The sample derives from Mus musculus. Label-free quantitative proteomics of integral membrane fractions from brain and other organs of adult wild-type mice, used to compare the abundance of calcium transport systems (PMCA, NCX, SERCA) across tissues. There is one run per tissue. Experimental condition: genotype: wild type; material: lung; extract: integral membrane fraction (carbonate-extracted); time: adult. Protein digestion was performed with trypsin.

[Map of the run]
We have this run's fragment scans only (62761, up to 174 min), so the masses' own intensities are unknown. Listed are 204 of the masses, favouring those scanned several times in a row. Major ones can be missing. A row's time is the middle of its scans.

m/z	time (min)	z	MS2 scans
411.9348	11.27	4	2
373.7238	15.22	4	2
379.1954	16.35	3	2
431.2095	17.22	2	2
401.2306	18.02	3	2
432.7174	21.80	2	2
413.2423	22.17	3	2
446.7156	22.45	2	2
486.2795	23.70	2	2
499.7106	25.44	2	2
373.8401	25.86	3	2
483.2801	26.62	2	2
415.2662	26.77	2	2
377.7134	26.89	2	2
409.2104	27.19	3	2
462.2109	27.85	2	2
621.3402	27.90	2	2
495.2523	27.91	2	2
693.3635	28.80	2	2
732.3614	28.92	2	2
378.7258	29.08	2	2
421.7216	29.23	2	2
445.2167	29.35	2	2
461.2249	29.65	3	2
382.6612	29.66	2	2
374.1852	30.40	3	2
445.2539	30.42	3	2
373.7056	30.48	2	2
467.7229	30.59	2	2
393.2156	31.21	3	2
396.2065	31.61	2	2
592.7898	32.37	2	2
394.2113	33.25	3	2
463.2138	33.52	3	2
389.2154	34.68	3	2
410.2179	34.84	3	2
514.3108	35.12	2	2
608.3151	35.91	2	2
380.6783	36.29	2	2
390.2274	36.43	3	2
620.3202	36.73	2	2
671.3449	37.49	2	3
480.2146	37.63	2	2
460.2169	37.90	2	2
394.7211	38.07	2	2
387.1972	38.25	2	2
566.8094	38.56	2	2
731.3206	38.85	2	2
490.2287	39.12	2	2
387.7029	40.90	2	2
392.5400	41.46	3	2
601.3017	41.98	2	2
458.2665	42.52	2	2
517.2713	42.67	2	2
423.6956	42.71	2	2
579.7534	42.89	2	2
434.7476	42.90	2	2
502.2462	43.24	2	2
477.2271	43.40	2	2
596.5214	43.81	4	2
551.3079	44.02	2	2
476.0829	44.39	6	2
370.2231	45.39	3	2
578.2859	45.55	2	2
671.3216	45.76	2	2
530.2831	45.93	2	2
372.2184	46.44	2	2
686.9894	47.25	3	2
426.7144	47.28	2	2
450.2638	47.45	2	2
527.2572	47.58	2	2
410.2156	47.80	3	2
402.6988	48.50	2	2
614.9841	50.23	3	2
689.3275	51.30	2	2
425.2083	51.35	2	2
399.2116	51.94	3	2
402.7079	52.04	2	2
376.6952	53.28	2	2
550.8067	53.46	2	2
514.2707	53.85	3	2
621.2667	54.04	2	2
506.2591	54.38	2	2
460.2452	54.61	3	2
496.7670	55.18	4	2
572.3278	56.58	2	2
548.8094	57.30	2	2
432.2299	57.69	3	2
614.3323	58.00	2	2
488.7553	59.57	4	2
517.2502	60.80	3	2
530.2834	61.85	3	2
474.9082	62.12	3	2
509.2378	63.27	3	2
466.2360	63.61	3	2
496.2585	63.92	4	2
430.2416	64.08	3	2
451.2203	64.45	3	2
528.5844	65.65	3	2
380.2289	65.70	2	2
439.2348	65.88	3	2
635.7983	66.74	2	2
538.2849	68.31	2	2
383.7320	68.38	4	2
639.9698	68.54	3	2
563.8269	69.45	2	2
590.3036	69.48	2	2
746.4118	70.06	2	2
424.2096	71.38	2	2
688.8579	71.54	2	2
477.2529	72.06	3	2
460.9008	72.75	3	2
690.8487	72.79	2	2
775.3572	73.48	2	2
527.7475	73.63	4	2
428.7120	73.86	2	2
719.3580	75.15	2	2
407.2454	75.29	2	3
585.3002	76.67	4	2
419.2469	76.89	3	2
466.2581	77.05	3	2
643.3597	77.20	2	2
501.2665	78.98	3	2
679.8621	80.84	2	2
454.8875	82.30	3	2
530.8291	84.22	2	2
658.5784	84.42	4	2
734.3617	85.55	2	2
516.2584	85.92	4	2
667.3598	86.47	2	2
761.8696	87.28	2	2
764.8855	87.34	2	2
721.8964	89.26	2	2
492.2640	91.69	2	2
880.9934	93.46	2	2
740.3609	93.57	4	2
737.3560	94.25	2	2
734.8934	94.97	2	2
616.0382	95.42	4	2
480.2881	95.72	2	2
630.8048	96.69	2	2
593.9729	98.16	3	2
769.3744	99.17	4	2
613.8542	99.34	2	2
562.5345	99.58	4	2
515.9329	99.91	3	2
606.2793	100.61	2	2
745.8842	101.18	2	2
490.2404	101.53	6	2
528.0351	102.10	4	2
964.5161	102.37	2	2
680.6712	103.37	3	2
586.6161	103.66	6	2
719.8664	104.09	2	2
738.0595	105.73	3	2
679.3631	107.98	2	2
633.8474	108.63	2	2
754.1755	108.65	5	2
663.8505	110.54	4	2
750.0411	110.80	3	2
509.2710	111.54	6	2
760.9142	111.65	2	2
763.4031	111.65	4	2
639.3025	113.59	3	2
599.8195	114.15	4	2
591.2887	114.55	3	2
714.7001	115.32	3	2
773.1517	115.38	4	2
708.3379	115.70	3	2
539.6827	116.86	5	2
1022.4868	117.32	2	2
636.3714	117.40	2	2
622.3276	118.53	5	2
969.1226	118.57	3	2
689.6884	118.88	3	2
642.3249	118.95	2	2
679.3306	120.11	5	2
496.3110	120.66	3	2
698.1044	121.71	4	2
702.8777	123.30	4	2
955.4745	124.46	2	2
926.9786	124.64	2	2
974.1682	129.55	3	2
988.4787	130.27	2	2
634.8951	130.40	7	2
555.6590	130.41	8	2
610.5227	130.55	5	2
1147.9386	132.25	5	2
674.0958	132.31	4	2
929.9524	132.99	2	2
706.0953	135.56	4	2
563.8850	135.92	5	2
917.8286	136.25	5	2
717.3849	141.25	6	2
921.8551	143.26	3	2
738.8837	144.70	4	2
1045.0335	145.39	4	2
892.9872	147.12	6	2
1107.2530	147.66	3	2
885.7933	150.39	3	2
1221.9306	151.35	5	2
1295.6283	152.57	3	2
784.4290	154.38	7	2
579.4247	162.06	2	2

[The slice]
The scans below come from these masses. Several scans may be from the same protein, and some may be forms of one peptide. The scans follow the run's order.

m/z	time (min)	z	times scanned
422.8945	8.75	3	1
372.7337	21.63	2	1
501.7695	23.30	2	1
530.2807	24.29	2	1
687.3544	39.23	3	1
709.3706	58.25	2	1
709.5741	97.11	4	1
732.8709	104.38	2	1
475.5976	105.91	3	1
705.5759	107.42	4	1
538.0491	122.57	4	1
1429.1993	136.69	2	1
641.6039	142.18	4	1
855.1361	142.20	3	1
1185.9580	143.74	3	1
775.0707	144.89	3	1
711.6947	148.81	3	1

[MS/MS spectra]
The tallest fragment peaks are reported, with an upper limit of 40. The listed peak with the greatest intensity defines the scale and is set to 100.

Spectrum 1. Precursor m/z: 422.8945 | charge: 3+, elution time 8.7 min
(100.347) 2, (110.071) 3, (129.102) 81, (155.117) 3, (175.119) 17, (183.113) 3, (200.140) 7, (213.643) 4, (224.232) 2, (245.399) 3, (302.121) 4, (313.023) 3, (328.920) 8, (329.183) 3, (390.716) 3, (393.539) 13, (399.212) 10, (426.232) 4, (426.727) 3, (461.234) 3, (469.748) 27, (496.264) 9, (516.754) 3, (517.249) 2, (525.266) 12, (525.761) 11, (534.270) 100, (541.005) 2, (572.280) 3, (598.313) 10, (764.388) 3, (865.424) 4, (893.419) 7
Annotation: 110.071 (imm(H)), 175.119 (y1), 183.113 (b2-NH3), 200.140 (b2), 329.183 (b3), 390.716 (y6^2+), 399.212 (y3), 426.232 (y7^2+), 461.234 (y8-NH3^2+), 469.748 (y8^2+), 496.264 (y4), 525.266 (y9-H2O^2+), 525.761 (y9-NH3^2+), 534.270 (y9^2+), 598.313 (y10^2+)
Suggested sequence: AKESAQRPSHR
Match confidence: 0.99
Protein: Carboxylesterase 1D (Ces1d, Q8VCT4)

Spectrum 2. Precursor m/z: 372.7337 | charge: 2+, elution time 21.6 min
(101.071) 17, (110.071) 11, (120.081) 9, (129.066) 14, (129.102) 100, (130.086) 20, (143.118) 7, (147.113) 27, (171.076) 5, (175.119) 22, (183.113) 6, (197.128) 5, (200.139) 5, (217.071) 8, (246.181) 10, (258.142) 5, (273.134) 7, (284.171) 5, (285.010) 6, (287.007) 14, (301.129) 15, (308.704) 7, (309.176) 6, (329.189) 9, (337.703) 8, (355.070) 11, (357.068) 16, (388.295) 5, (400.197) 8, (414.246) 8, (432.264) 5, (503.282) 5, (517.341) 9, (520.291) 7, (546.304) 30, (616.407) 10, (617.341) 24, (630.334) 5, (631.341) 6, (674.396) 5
Annotation: 101.071 (a2), 129.066 (b2), 129.102 (y1-H2O), 130.086 (y1-NH3), 147.113 (y1), 200.139 (a3), 308.704 (y5^2+), 388.295 (y3), 517.341 (y4), 616.407 (y5)
Suggested sequence: GAVELKK
Match confidence: 0.95
Protein: Golgi membrane protein 1 (Golm1, Q91XA2)

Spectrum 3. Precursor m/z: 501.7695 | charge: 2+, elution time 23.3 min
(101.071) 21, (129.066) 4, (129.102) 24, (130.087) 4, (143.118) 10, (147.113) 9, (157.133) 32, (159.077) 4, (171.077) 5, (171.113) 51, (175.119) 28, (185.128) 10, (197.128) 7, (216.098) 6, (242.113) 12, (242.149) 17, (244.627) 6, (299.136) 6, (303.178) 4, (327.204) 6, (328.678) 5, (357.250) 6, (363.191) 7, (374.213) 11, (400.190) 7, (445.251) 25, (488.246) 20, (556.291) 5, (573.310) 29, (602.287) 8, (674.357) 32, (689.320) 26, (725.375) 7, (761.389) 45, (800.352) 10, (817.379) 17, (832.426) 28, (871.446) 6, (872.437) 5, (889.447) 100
Annotation: 101.071 (imm(Q)), 129.066 (internal-GA), 143.118 (a2), 159.077 (internal-AS), 171.113 (b2), 175.119 (y1), 216.098 (internal-GAS), 242.149 (b3), 303.178 (y2), 328.678 (y6-H2O^2+), 374.213 (y3), 445.251 (y4), 573.310 (y5), 674.357 (y6), 761.389 (y7), 832.426 (y8), 889.447 (y9)
Suggested sequence: IGASTQAAQR
Match confidence: 0.99
Protein: Carboxylesterase 1D (Ces1d, Q8VCT4)

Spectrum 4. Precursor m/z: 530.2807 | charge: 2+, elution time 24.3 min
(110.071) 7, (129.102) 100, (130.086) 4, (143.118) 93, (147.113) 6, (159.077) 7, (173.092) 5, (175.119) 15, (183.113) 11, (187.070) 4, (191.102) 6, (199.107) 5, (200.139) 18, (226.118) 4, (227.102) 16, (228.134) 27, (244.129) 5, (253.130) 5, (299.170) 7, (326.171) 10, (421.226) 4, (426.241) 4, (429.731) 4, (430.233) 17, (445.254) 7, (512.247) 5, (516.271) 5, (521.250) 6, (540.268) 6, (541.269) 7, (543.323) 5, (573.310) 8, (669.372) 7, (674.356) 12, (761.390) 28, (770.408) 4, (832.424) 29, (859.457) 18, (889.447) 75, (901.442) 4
Relative to scan 3, this peptide measures about 57.02 Da heavier. The peaks in common include scan 3's y1, y4, y5, y6, y7, y8 and y9. Shifted by that mass: that scan's b2 to 228.134, b3 to 299.170.
Annotation: 143.118 (a1), 159.077 (internal-AS), 175.119 (y1), 200.139 (a2), 228.134 (b2), 299.170 (b3), 445.254 (y4), 573.310 (y5), 674.356 (y6), 761.390 (y7), 832.424 (y8), 889.447 (y9)
Suggested sequence: (cam)-IGASTQAAQR
Match confidence: 0.85
Protein: Carboxylesterase 1D (Ces1d, Q8VCT4)

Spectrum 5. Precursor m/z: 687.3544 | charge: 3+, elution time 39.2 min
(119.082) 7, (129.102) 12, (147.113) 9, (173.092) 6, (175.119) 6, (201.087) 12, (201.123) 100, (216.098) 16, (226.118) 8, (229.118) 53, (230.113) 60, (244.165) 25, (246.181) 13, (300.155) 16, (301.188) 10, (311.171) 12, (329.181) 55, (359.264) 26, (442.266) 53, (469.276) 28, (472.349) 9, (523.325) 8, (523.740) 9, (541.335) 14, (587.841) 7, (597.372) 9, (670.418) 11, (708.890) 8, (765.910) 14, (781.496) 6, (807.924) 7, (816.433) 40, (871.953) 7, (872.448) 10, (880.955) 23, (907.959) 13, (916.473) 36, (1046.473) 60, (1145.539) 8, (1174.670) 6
Annotation: 129.102 (y1-H2O), 147.113 (y1), 173.092 (internal-AE-CO), 201.087 (internal-AE), 201.123 (a2), 216.098 (internal-TN), 226.118 (internal-PQ), 229.118 (b2), 244.165 (y2), 300.155 (b3), 469.276 (y4), 587.841 (y10^2+), 597.372 (y5), 708.890 (y12^2+), 765.910 (y13^2+), 781.496 (y7), 807.924 (y14-NH3^2+), 816.433 (y14^2+), 871.953 (y15-H2O^2+), 872.448 (y15-NH3^2+), 880.955 (y15^2+), 907.959 (y16-NH3^2+), 916.473 (y16^2+), 1174.670 (y10)
Suggested sequence: DLAETNNQHQQALKPQPK
Match confidence: 0.99
Protein: Golgi membrane protein 1 (Golm1, Q91XA2)

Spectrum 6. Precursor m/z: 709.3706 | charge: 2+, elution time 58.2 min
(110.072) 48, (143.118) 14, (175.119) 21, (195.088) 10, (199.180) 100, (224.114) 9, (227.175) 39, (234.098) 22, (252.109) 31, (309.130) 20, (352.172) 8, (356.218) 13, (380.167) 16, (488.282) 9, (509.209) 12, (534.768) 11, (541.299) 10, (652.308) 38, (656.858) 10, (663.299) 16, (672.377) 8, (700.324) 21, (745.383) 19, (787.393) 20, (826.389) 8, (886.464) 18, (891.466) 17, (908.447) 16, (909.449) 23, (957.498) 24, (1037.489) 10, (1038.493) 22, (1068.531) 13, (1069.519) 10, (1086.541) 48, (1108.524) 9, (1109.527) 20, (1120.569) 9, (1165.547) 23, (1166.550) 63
Annotation: -
Suggested sequence: unidentified

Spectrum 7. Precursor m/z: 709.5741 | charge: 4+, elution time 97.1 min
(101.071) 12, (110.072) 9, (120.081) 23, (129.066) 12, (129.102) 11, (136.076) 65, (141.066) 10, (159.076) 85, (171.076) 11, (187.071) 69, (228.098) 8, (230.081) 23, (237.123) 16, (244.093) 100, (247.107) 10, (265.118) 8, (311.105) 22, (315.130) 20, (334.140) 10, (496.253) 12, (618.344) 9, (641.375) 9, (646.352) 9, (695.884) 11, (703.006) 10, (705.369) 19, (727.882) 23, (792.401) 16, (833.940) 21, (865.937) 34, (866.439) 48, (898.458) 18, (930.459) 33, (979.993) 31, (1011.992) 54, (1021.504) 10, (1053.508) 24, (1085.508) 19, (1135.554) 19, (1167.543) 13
Annotation: 101.071 (internal-AG-CO), 120.081 (imm(F)), 129.066 (internal-AG), 129.102 (y1-H2O), 136.076 (imm(Y)), 159.076 (a2), 187.071 (b2), 237.123 (internal-TY-CO), 244.093 (b3), 247.107 (internal-TY-H2O), 265.118 (internal-TY), 311.105 (internal-YM(ox)), 315.130 (b4), 618.344 (y5), 641.375 (y6-CH4SO), 646.352 (y11^2+), 695.884 (y12-CH4SO^2+), 705.369 (y6), 727.882 (y12^2+), 792.401 (y13^2+), 833.940 (y14-CH4SO^2+), 865.937 (y14^2+), 866.439 (y14^2+ 13C), 898.458 (y15-CH4SO^2+), 930.459 (y15^2+), 979.993 (y16-CH4SO^2+), 1011.992 (y16^2+), 1021.504 (y9-NH3), 1053.508 (y17-CH4SO^2+), 1085.508 (y17^2+)
Suggested sequence: DAGASTYM(ox)YEFEYRPSFVSAM(ox)RPK
Match confidence: 0.99
Protein: Carboxylesterase 1D (Ces1d, Q8VCT4)

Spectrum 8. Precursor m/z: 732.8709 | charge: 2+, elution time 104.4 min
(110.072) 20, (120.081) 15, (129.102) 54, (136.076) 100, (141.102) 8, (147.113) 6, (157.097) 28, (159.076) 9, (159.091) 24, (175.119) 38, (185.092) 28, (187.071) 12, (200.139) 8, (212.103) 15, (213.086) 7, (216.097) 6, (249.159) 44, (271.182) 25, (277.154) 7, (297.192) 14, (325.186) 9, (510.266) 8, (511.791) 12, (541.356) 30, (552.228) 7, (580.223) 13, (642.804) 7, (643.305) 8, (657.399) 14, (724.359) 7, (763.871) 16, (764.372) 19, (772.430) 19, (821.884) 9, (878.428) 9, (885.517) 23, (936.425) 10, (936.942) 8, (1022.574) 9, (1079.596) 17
Annotation: 110.072 (imm(H)), 159.091 (imm(W)), 175.119 (y1), 511.791 (y9^2+), 552.228 (a5), 580.223 (b5), 657.399 (y6), 724.359 (p-NH3^2+), 772.430 (y7), 885.517 (y8), 1022.574 (y9), 1079.596 (y10)
Suggested sequence: (fo)-GNWGHLDQVAALR
Match confidence: 0.85
Protein: Carboxylesterase 1D (Ces1d, Q8VCT4)

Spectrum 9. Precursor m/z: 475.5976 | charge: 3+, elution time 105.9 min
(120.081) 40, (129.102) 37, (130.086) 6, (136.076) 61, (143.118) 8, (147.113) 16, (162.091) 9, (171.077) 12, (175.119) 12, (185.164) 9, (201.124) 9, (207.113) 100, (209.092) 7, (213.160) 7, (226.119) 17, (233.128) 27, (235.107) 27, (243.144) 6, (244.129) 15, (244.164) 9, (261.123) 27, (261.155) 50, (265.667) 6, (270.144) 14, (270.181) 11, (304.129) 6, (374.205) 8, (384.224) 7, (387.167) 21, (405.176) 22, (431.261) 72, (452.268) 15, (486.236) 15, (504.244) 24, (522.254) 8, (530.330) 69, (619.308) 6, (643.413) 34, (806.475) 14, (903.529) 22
Annotation: 120.081 (imm(F)), 129.102 (y1-H2O), 130.086 (y1-NH3), 136.076 (imm(Y)), 147.113 (y1), 185.164 (internal-IV-CO), 201.124 (internal-TV), 207.113 (a2), 213.160 (internal-IV), 233.128 (internal-PY-CO), 235.107 (b2), 243.144 (y2-H2O), 244.129 (y2-NH3), 261.123 (internal-PY), 261.155 (y2), 265.667 (y5^2+), 270.181 (internal-IVG), 304.129 (b3-H2O), 374.205 (internal-PYI), 384.224 (internal-VGIN), 405.176 (b4-H2O), 431.261 (y4), 452.268 (y8^2+), 504.244 (b5-H2O), 522.254 (b5), 530.330 (y5), 619.308 (b6), 643.413 (y6), 806.475 (y7), 903.529 (y8)
Suggested sequence: SFSTVPYIVGINK
Match confidence: 0.99
Protein: Carboxylesterase 1D (Ces1d, Q8VCT4)

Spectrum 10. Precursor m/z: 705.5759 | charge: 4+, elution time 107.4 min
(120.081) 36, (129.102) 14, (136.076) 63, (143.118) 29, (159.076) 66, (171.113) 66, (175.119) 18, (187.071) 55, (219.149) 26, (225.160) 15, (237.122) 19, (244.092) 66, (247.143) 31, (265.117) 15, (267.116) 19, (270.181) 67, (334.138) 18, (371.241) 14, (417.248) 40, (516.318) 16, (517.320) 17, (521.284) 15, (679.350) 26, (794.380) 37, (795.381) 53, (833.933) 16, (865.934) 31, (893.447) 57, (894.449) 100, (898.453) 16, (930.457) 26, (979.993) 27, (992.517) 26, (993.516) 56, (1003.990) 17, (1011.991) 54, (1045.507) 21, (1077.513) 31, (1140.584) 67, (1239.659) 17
Relative to scan 7, this peptide measures about 15.99 Da lighter. The peaks in common include scan 7's b2, b3, y14^2+, y15^2+ and y16^2+. Shifted by that mass, divided by the ion's charge: scan 7's y17^2+ to 1077.513.
Annotation: 120.081 (imm(F)), 129.102 (y1-H2O), 136.076 (imm(Y)), 159.076 (a2), 187.071 (b2), 244.092 (b3), 833.933 (y14-CH4SO^2+), 865.934 (y14^2+), 898.453 (y15-CH4SO^2+), 930.457 (y15^2+), 979.993 (y16-CH4SO^2+), 1011.991 (y16^2+), 1045.507 (y17-CH4SO^2+), 1077.513 (y17^2+)
Suggested sequence: DAGASTYMYEFEYRPSFVSAM(ox)RPK
Match confidence: 0.90
Protein: Carboxylesterase 1D (Ces1d, Q8VCT4)

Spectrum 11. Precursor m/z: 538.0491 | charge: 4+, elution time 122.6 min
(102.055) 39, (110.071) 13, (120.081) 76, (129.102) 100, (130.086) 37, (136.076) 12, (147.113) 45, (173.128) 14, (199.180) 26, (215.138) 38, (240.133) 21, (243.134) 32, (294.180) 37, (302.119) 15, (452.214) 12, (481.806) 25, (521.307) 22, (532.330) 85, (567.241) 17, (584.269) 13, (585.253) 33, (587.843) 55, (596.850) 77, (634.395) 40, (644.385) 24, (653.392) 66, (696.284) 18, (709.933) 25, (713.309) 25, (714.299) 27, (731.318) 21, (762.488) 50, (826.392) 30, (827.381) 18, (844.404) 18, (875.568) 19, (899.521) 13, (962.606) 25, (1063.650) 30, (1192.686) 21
Annotation: 102.055 (imm(E)), 120.081 (b2-H2O^2+), 129.102 (y1-H2O), 130.086 (y1-NH3), 147.113 (y1), 215.138 (internal-EL-CO), 240.133 (b2-NH3), 243.134 (internal-EL), 294.180 (y2), 481.806 (y8^2+), 521.307 (y4), 532.330 (y9^2+), 584.269 (b5-H2O), 585.253 (b5-NH3), 587.843 (y10-H2O^2+), 596.850 (y10^2+), 634.395 (y5), 644.385 (y11-H2O^2+), 653.392 (y11^2+), 709.933 (y12^2+), 713.309 (b6-H2O), 714.299 (b6-NH3), 731.318 (b6), 762.488 (y6), 826.392 (b7-H2O), 827.381 (b7-NH3), 844.404 (b7), 875.568 (y7), 962.606 (y8), 1063.650 (y9), 1192.686 (y10)
Suggested sequence: QKTEDELLETSLKLNLFK
Match confidence: 0.99
Protein: Carboxylesterase 1D (Ces1d, Q8VCT4)

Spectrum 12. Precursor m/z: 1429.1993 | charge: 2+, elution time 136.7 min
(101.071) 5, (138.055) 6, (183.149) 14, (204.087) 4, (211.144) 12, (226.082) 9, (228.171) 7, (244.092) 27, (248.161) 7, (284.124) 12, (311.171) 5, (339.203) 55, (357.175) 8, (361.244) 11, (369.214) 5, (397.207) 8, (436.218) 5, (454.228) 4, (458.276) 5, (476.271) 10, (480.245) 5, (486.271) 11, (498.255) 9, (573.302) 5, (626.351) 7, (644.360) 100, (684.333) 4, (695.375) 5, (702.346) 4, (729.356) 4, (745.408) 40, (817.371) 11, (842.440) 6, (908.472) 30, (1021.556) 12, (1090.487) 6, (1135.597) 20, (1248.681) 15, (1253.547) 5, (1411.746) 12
Annotation: 101.071 (imm(Q)), 183.149 (internal-IP-CO), 211.144 (internal-IP), 226.082 (b2-H2O), 244.092 (b2), 248.161 (y2), 284.124 (internal-PAD), 339.203 (internal-PLQ), 357.175 (b3), 361.244 (y3), 397.207 (internal-PADL), 436.218 (b4-H2O), 454.228 (b4), 476.271 (y4), 486.271 (internal-PLQF), 498.255 (internal-PADLT), 573.302 (internal-PLQFS), 626.351 (y6-H2O), 644.360 (y6), 695.375 (b6), 702.346 (internal-PLQFSE), 745.408 (y7), 842.440 (b7), 908.472 (y8), 1021.556 (y9), 1135.597 (y10), 1248.681 (y11), 1411.746 (y12)
Suggested sequence: ENIPLQFSEDC(cam)LYLNIYTPADLTK
Match confidence: 0.99
Protein: Carboxylesterase 1D (Ces1d, Q8VCT4)

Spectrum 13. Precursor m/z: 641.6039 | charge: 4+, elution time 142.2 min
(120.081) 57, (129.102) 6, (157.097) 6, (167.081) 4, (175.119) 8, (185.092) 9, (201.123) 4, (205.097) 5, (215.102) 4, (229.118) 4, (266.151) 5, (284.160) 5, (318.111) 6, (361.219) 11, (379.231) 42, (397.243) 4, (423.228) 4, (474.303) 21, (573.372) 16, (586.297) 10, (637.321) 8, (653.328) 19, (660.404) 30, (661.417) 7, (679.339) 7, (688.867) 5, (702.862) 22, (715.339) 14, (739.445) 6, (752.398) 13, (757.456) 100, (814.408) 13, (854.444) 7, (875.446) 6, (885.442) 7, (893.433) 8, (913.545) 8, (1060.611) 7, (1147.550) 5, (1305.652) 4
Annotation: 120.081 (imm(F)), 129.102 (b2^2+), 157.097 (internal-GV), 167.081 (internal-PS-H2O), 175.119 (y1), 185.092 (internal-PS), 201.123 (internal-DL-CO), 205.097 (internal-FG), 215.102 (internal-DV), 229.118 (internal-DL), 266.151 (internal-VPS-H2O), 284.160 (internal-VPS), 318.111 (internal-MAD), 361.219 (y3), 379.231 (y7^2+), 397.243 (internal-PSVI), 474.303 (y4), 573.372 (y5), 653.328 (b11^2+), 660.404 (y6), 702.862 (b12^2+), 739.445 (y7-H2O), 752.398 (b13^2+), 757.456 (y7), 854.444 (b15^2+), 913.545 (y9), 1060.611 (y10), 1305.652 (b11)
Suggested sequence: KKDLFQDLMADVVFGVPSVIVSR
Match confidence: 0.99
Protein: Carboxylesterase 1D (Ces1d, Q8VCT4)
Probably mixed in: QQPPDLVDFAVEYFTR, 3+, precursor 642.32. Ions: 586.297 (y4), 679.339 (b6), 715.339 (y5), 814.408 (y6), 885.442 (y7), 893.433 (b8)

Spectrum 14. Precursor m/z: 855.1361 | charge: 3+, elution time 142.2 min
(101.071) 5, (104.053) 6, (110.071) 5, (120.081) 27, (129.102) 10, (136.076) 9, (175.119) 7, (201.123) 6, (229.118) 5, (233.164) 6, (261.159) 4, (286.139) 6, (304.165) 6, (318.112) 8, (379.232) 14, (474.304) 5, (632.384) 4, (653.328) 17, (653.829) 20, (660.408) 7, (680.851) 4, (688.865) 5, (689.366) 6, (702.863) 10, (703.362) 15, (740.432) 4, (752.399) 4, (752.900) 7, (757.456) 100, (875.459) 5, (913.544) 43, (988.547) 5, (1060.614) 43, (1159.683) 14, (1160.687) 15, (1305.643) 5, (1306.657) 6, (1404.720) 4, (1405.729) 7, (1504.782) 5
Same neutral mass as scan 13, at another charge and at about the same time. Recurring here: that scan's b13^2+, y1, y4, y6, y7, y7^2+, y9 and y10.
Annotation: 101.071 (imm(Q)), 104.053 (imm(M)), 120.081 (imm(F)), 129.102 (b2^2+), 175.119 (y1), 201.123 (internal-DL-CO), 229.118 (internal-DL), 233.164 (internal-LF-CO), 261.159 (internal-LF), 286.139 (internal-ADV), 304.165 (internal-VFG), 318.112 (internal-MAD), 379.232 (y7^2+), 474.304 (y4), 653.328 (b11^2+), 653.829 (b11^2+ 13C), 660.408 (y6), 702.863 (b12^2+), 703.362 (b12^2+ 13C), 740.432 (y7-NH3), 752.399 (b13^2+), 752.900 (b13^2+ 13C), 757.456 (y7), 875.459 (b7), 913.544 (y9), 988.547 (b8), 1060.614 (y10), 1159.683 (y11), 1160.687 (y11 13C), 1305.643 (b11), 1306.657 (b11 13C), 1404.720 (b12), 1405.729 (b12 13C)
Suggested sequence: KKDLFQDLMADVVFGVPSVIVSR
Match confidence: 0.99
Protein: Carboxylesterase 1D (Ces1d, Q8VCT4)

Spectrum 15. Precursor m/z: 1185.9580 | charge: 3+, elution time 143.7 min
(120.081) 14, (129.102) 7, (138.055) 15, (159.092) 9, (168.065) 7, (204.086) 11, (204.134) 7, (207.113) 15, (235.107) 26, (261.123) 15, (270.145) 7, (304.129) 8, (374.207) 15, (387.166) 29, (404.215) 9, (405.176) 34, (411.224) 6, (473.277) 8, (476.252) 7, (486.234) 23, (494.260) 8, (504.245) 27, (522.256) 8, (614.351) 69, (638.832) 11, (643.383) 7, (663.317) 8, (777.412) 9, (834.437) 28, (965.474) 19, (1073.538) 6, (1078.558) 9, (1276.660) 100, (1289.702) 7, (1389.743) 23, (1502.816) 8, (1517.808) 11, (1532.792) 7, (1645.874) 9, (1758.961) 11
Relative to scan 9, this peptide measures about 2131.08 Da heavier. Recurring here: that scan's b2 and b5. Moved by the same mass, divided by the ion's charge: scan 9's y8^2+ to 1517.808 (y27^2+ here).
Annotation: 120.081 (imm(F)), 129.102 (y1-H2O), 159.092 (imm(W)), 204.134 (y2), 207.113 (a2), 235.107 (b2), 261.123 (internal-PY), 304.129 (b3-H2O), 374.207 (internal-PYI), 404.215 (y4), 405.176 (b4-H2O), 411.224 (internal-PLAE), 473.277 (internal-VPYI), 494.260 (a5), 504.245 (b5-H2O), 522.256 (b5), 614.351 (y6), 638.832 (y12^2+), 643.383 (internal-PYIVGI), 663.317 (internal-PTLMGY), 777.412 (y7), 834.437 (y8), 965.474 (y9), 1078.558 (y10), 1276.660 (y12), 1389.743 (y13), 1502.816 (y14), 1517.808 (y27^2+)
Suggested sequence: SFSTVPYIVGINKQEFGWIIPTLMGYPLAEGK
Match confidence: 0.90
Protein: Carboxylesterase 1D (Ces1d, Q8VCT4)

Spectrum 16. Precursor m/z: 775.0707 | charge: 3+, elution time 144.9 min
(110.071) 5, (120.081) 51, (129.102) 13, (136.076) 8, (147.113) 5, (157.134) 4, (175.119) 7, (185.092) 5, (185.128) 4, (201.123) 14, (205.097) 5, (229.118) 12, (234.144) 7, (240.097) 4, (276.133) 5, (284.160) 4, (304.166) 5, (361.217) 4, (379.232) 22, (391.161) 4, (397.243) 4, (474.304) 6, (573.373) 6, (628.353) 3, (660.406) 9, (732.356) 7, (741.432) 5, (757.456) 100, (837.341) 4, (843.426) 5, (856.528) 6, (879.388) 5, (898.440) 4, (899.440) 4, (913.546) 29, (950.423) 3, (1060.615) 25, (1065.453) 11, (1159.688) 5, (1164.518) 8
Compared with scan 14, the neutral mass is about 240.20 Da lighter. The peaks in common include scan 14's y1, y4, y6, y7, y7^2+, y9, y10 and y11. Shifted by that mass: scan 14's b11 to 1065.453 (b9 here), b12 to 1164.518 (b10 here).
Annotation: 120.081 (imm(F)), 175.119 (y1), 185.092 (internal-PS), 201.123 (a2), 205.097 (internal-FG), 229.118 (b2), 276.133 (internal-FQ), 284.160 (internal-VPS), 304.166 (internal-VFG), 361.217 (y3), 379.232 (y7^2+), 391.161 (internal-FQD), 397.243 (internal-PSVI), 474.304 (y4), 573.373 (y5), 660.406 (y6), 732.356 (b6), 757.456 (y7), 856.528 (y8), 879.388 (b7), 913.546 (y9), 950.423 (b8), 1060.615 (y10), 1065.453 (b9), 1159.688 (y11), 1164.518 (b10)
Suggested sequence: DLFQDLM(ox)ADVVFGVPSVIVSR
Match confidence: 0.99
Protein: Carboxylesterase 1D (Ces1d, Q8VCT4)

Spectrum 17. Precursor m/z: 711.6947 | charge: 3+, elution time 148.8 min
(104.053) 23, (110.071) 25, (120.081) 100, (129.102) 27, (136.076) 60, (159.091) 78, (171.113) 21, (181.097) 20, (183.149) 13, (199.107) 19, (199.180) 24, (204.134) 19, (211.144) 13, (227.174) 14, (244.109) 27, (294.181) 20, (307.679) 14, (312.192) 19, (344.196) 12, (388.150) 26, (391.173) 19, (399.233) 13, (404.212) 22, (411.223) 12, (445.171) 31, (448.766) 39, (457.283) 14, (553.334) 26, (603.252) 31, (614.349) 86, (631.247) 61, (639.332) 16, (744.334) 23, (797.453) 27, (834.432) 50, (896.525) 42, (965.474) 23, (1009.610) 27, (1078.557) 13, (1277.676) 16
Compared with scan 15, this peptide measures about 1422.79 Da lighter. The peaks in common include that scan's y2, y4, y6, y8, y9 and y10.
Annotation: 104.053 (imm(M)), 120.081 (imm(F)), 129.102 (y1-H2O), 136.076 (imm(Y)), 159.091 (imm(W)), 171.113 (internal-PT-CO), 181.097 (internal-PT-H2O), 183.149 (internal-IP-CO), 199.107 (internal-PT), 199.180 (internal-II-CO), 204.134 (y2), 211.144 (internal-IP), 227.174 (internal-II), 244.109 (internal-GW), 294.181 (internal-IPT-H2O), 307.679 (y6^2+), 312.192 (internal-IPT), 388.150 (b3), 391.173 (internal-FGW), 404.212 (y4), 411.223 (internal-PLAE), 445.171 (b4), 603.252 (a5), 614.349 (y6), 631.247 (b5), 744.334 (b6), 834.432 (y8), 965.474 (y9), 1078.557 (y10)
Suggested sequence: (pyro)-QEFGWIIPTLMGYPLAEGK
Match confidence: 0.99
Protein: Carboxylesterase 1D (Ces1d, Q8VCT4)

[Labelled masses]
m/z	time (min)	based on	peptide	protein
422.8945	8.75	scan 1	AKESAQRPSHR	Ces1d
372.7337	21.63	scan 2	GAVELKK	Golm1
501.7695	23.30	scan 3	IGASTQAAQR	Ces1d
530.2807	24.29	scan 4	(cam)-IGASTQAAQR	Ces1d
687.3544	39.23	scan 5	DLAETNNQHQQALKPQPK	Golm1
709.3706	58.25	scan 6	no label	-
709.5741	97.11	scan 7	DAGASTYM(ox)YEFEYRPSFVSAM(ox)RPK	Ces1d
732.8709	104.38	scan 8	(fo)-GNWGHLDQVAALR	Ces1d
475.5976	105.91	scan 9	SFSTVPYIVGINK	Ces1d
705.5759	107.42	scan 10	DAGASTYMYEFEYRPSFVSAM(ox)RPK	Ces1d
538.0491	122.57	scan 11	QKTEDELLETSLKLNLFK	Ces1d
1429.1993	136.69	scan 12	ENIPLQFSEDC(cam)LYLNIYTPADLTK	Ces1d
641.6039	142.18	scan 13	KKDLFQDLMADVVFGVPSVIVSR	Ces1d
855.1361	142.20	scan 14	KKDLFQDLMADVVFGVPSVIVSR	Ces1d
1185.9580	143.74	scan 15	SFSTVPYIVGINKQEFGWIIPTLMGYPLAEGK	Ces1d
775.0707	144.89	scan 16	DLFQDLM(ox)ADVVFGVPSVIVSR	Ces1d
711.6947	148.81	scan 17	(pyro)-QEFGWIIPTLMGYPLAEGK	Ces1d

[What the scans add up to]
- Scans 1, 3, 4, 7, 8, 9, 10, 11, 12, 13, 14, 15, 16 and 17: 11 peptides of Carboxylesterase 1D (Ces1d, Q8VCT4). These scans cover residues 106-129, 187-199, 287-304, 339-370, 411-433, 437-460, 527-536 and 550-560 of its 565 residues.
- Scans 2 and 5: 2 peptides of Golgi membrane protein 1 (Golm1, Q91XA2). These scans cover residues 61-67 and 189-206 of its 393 residues.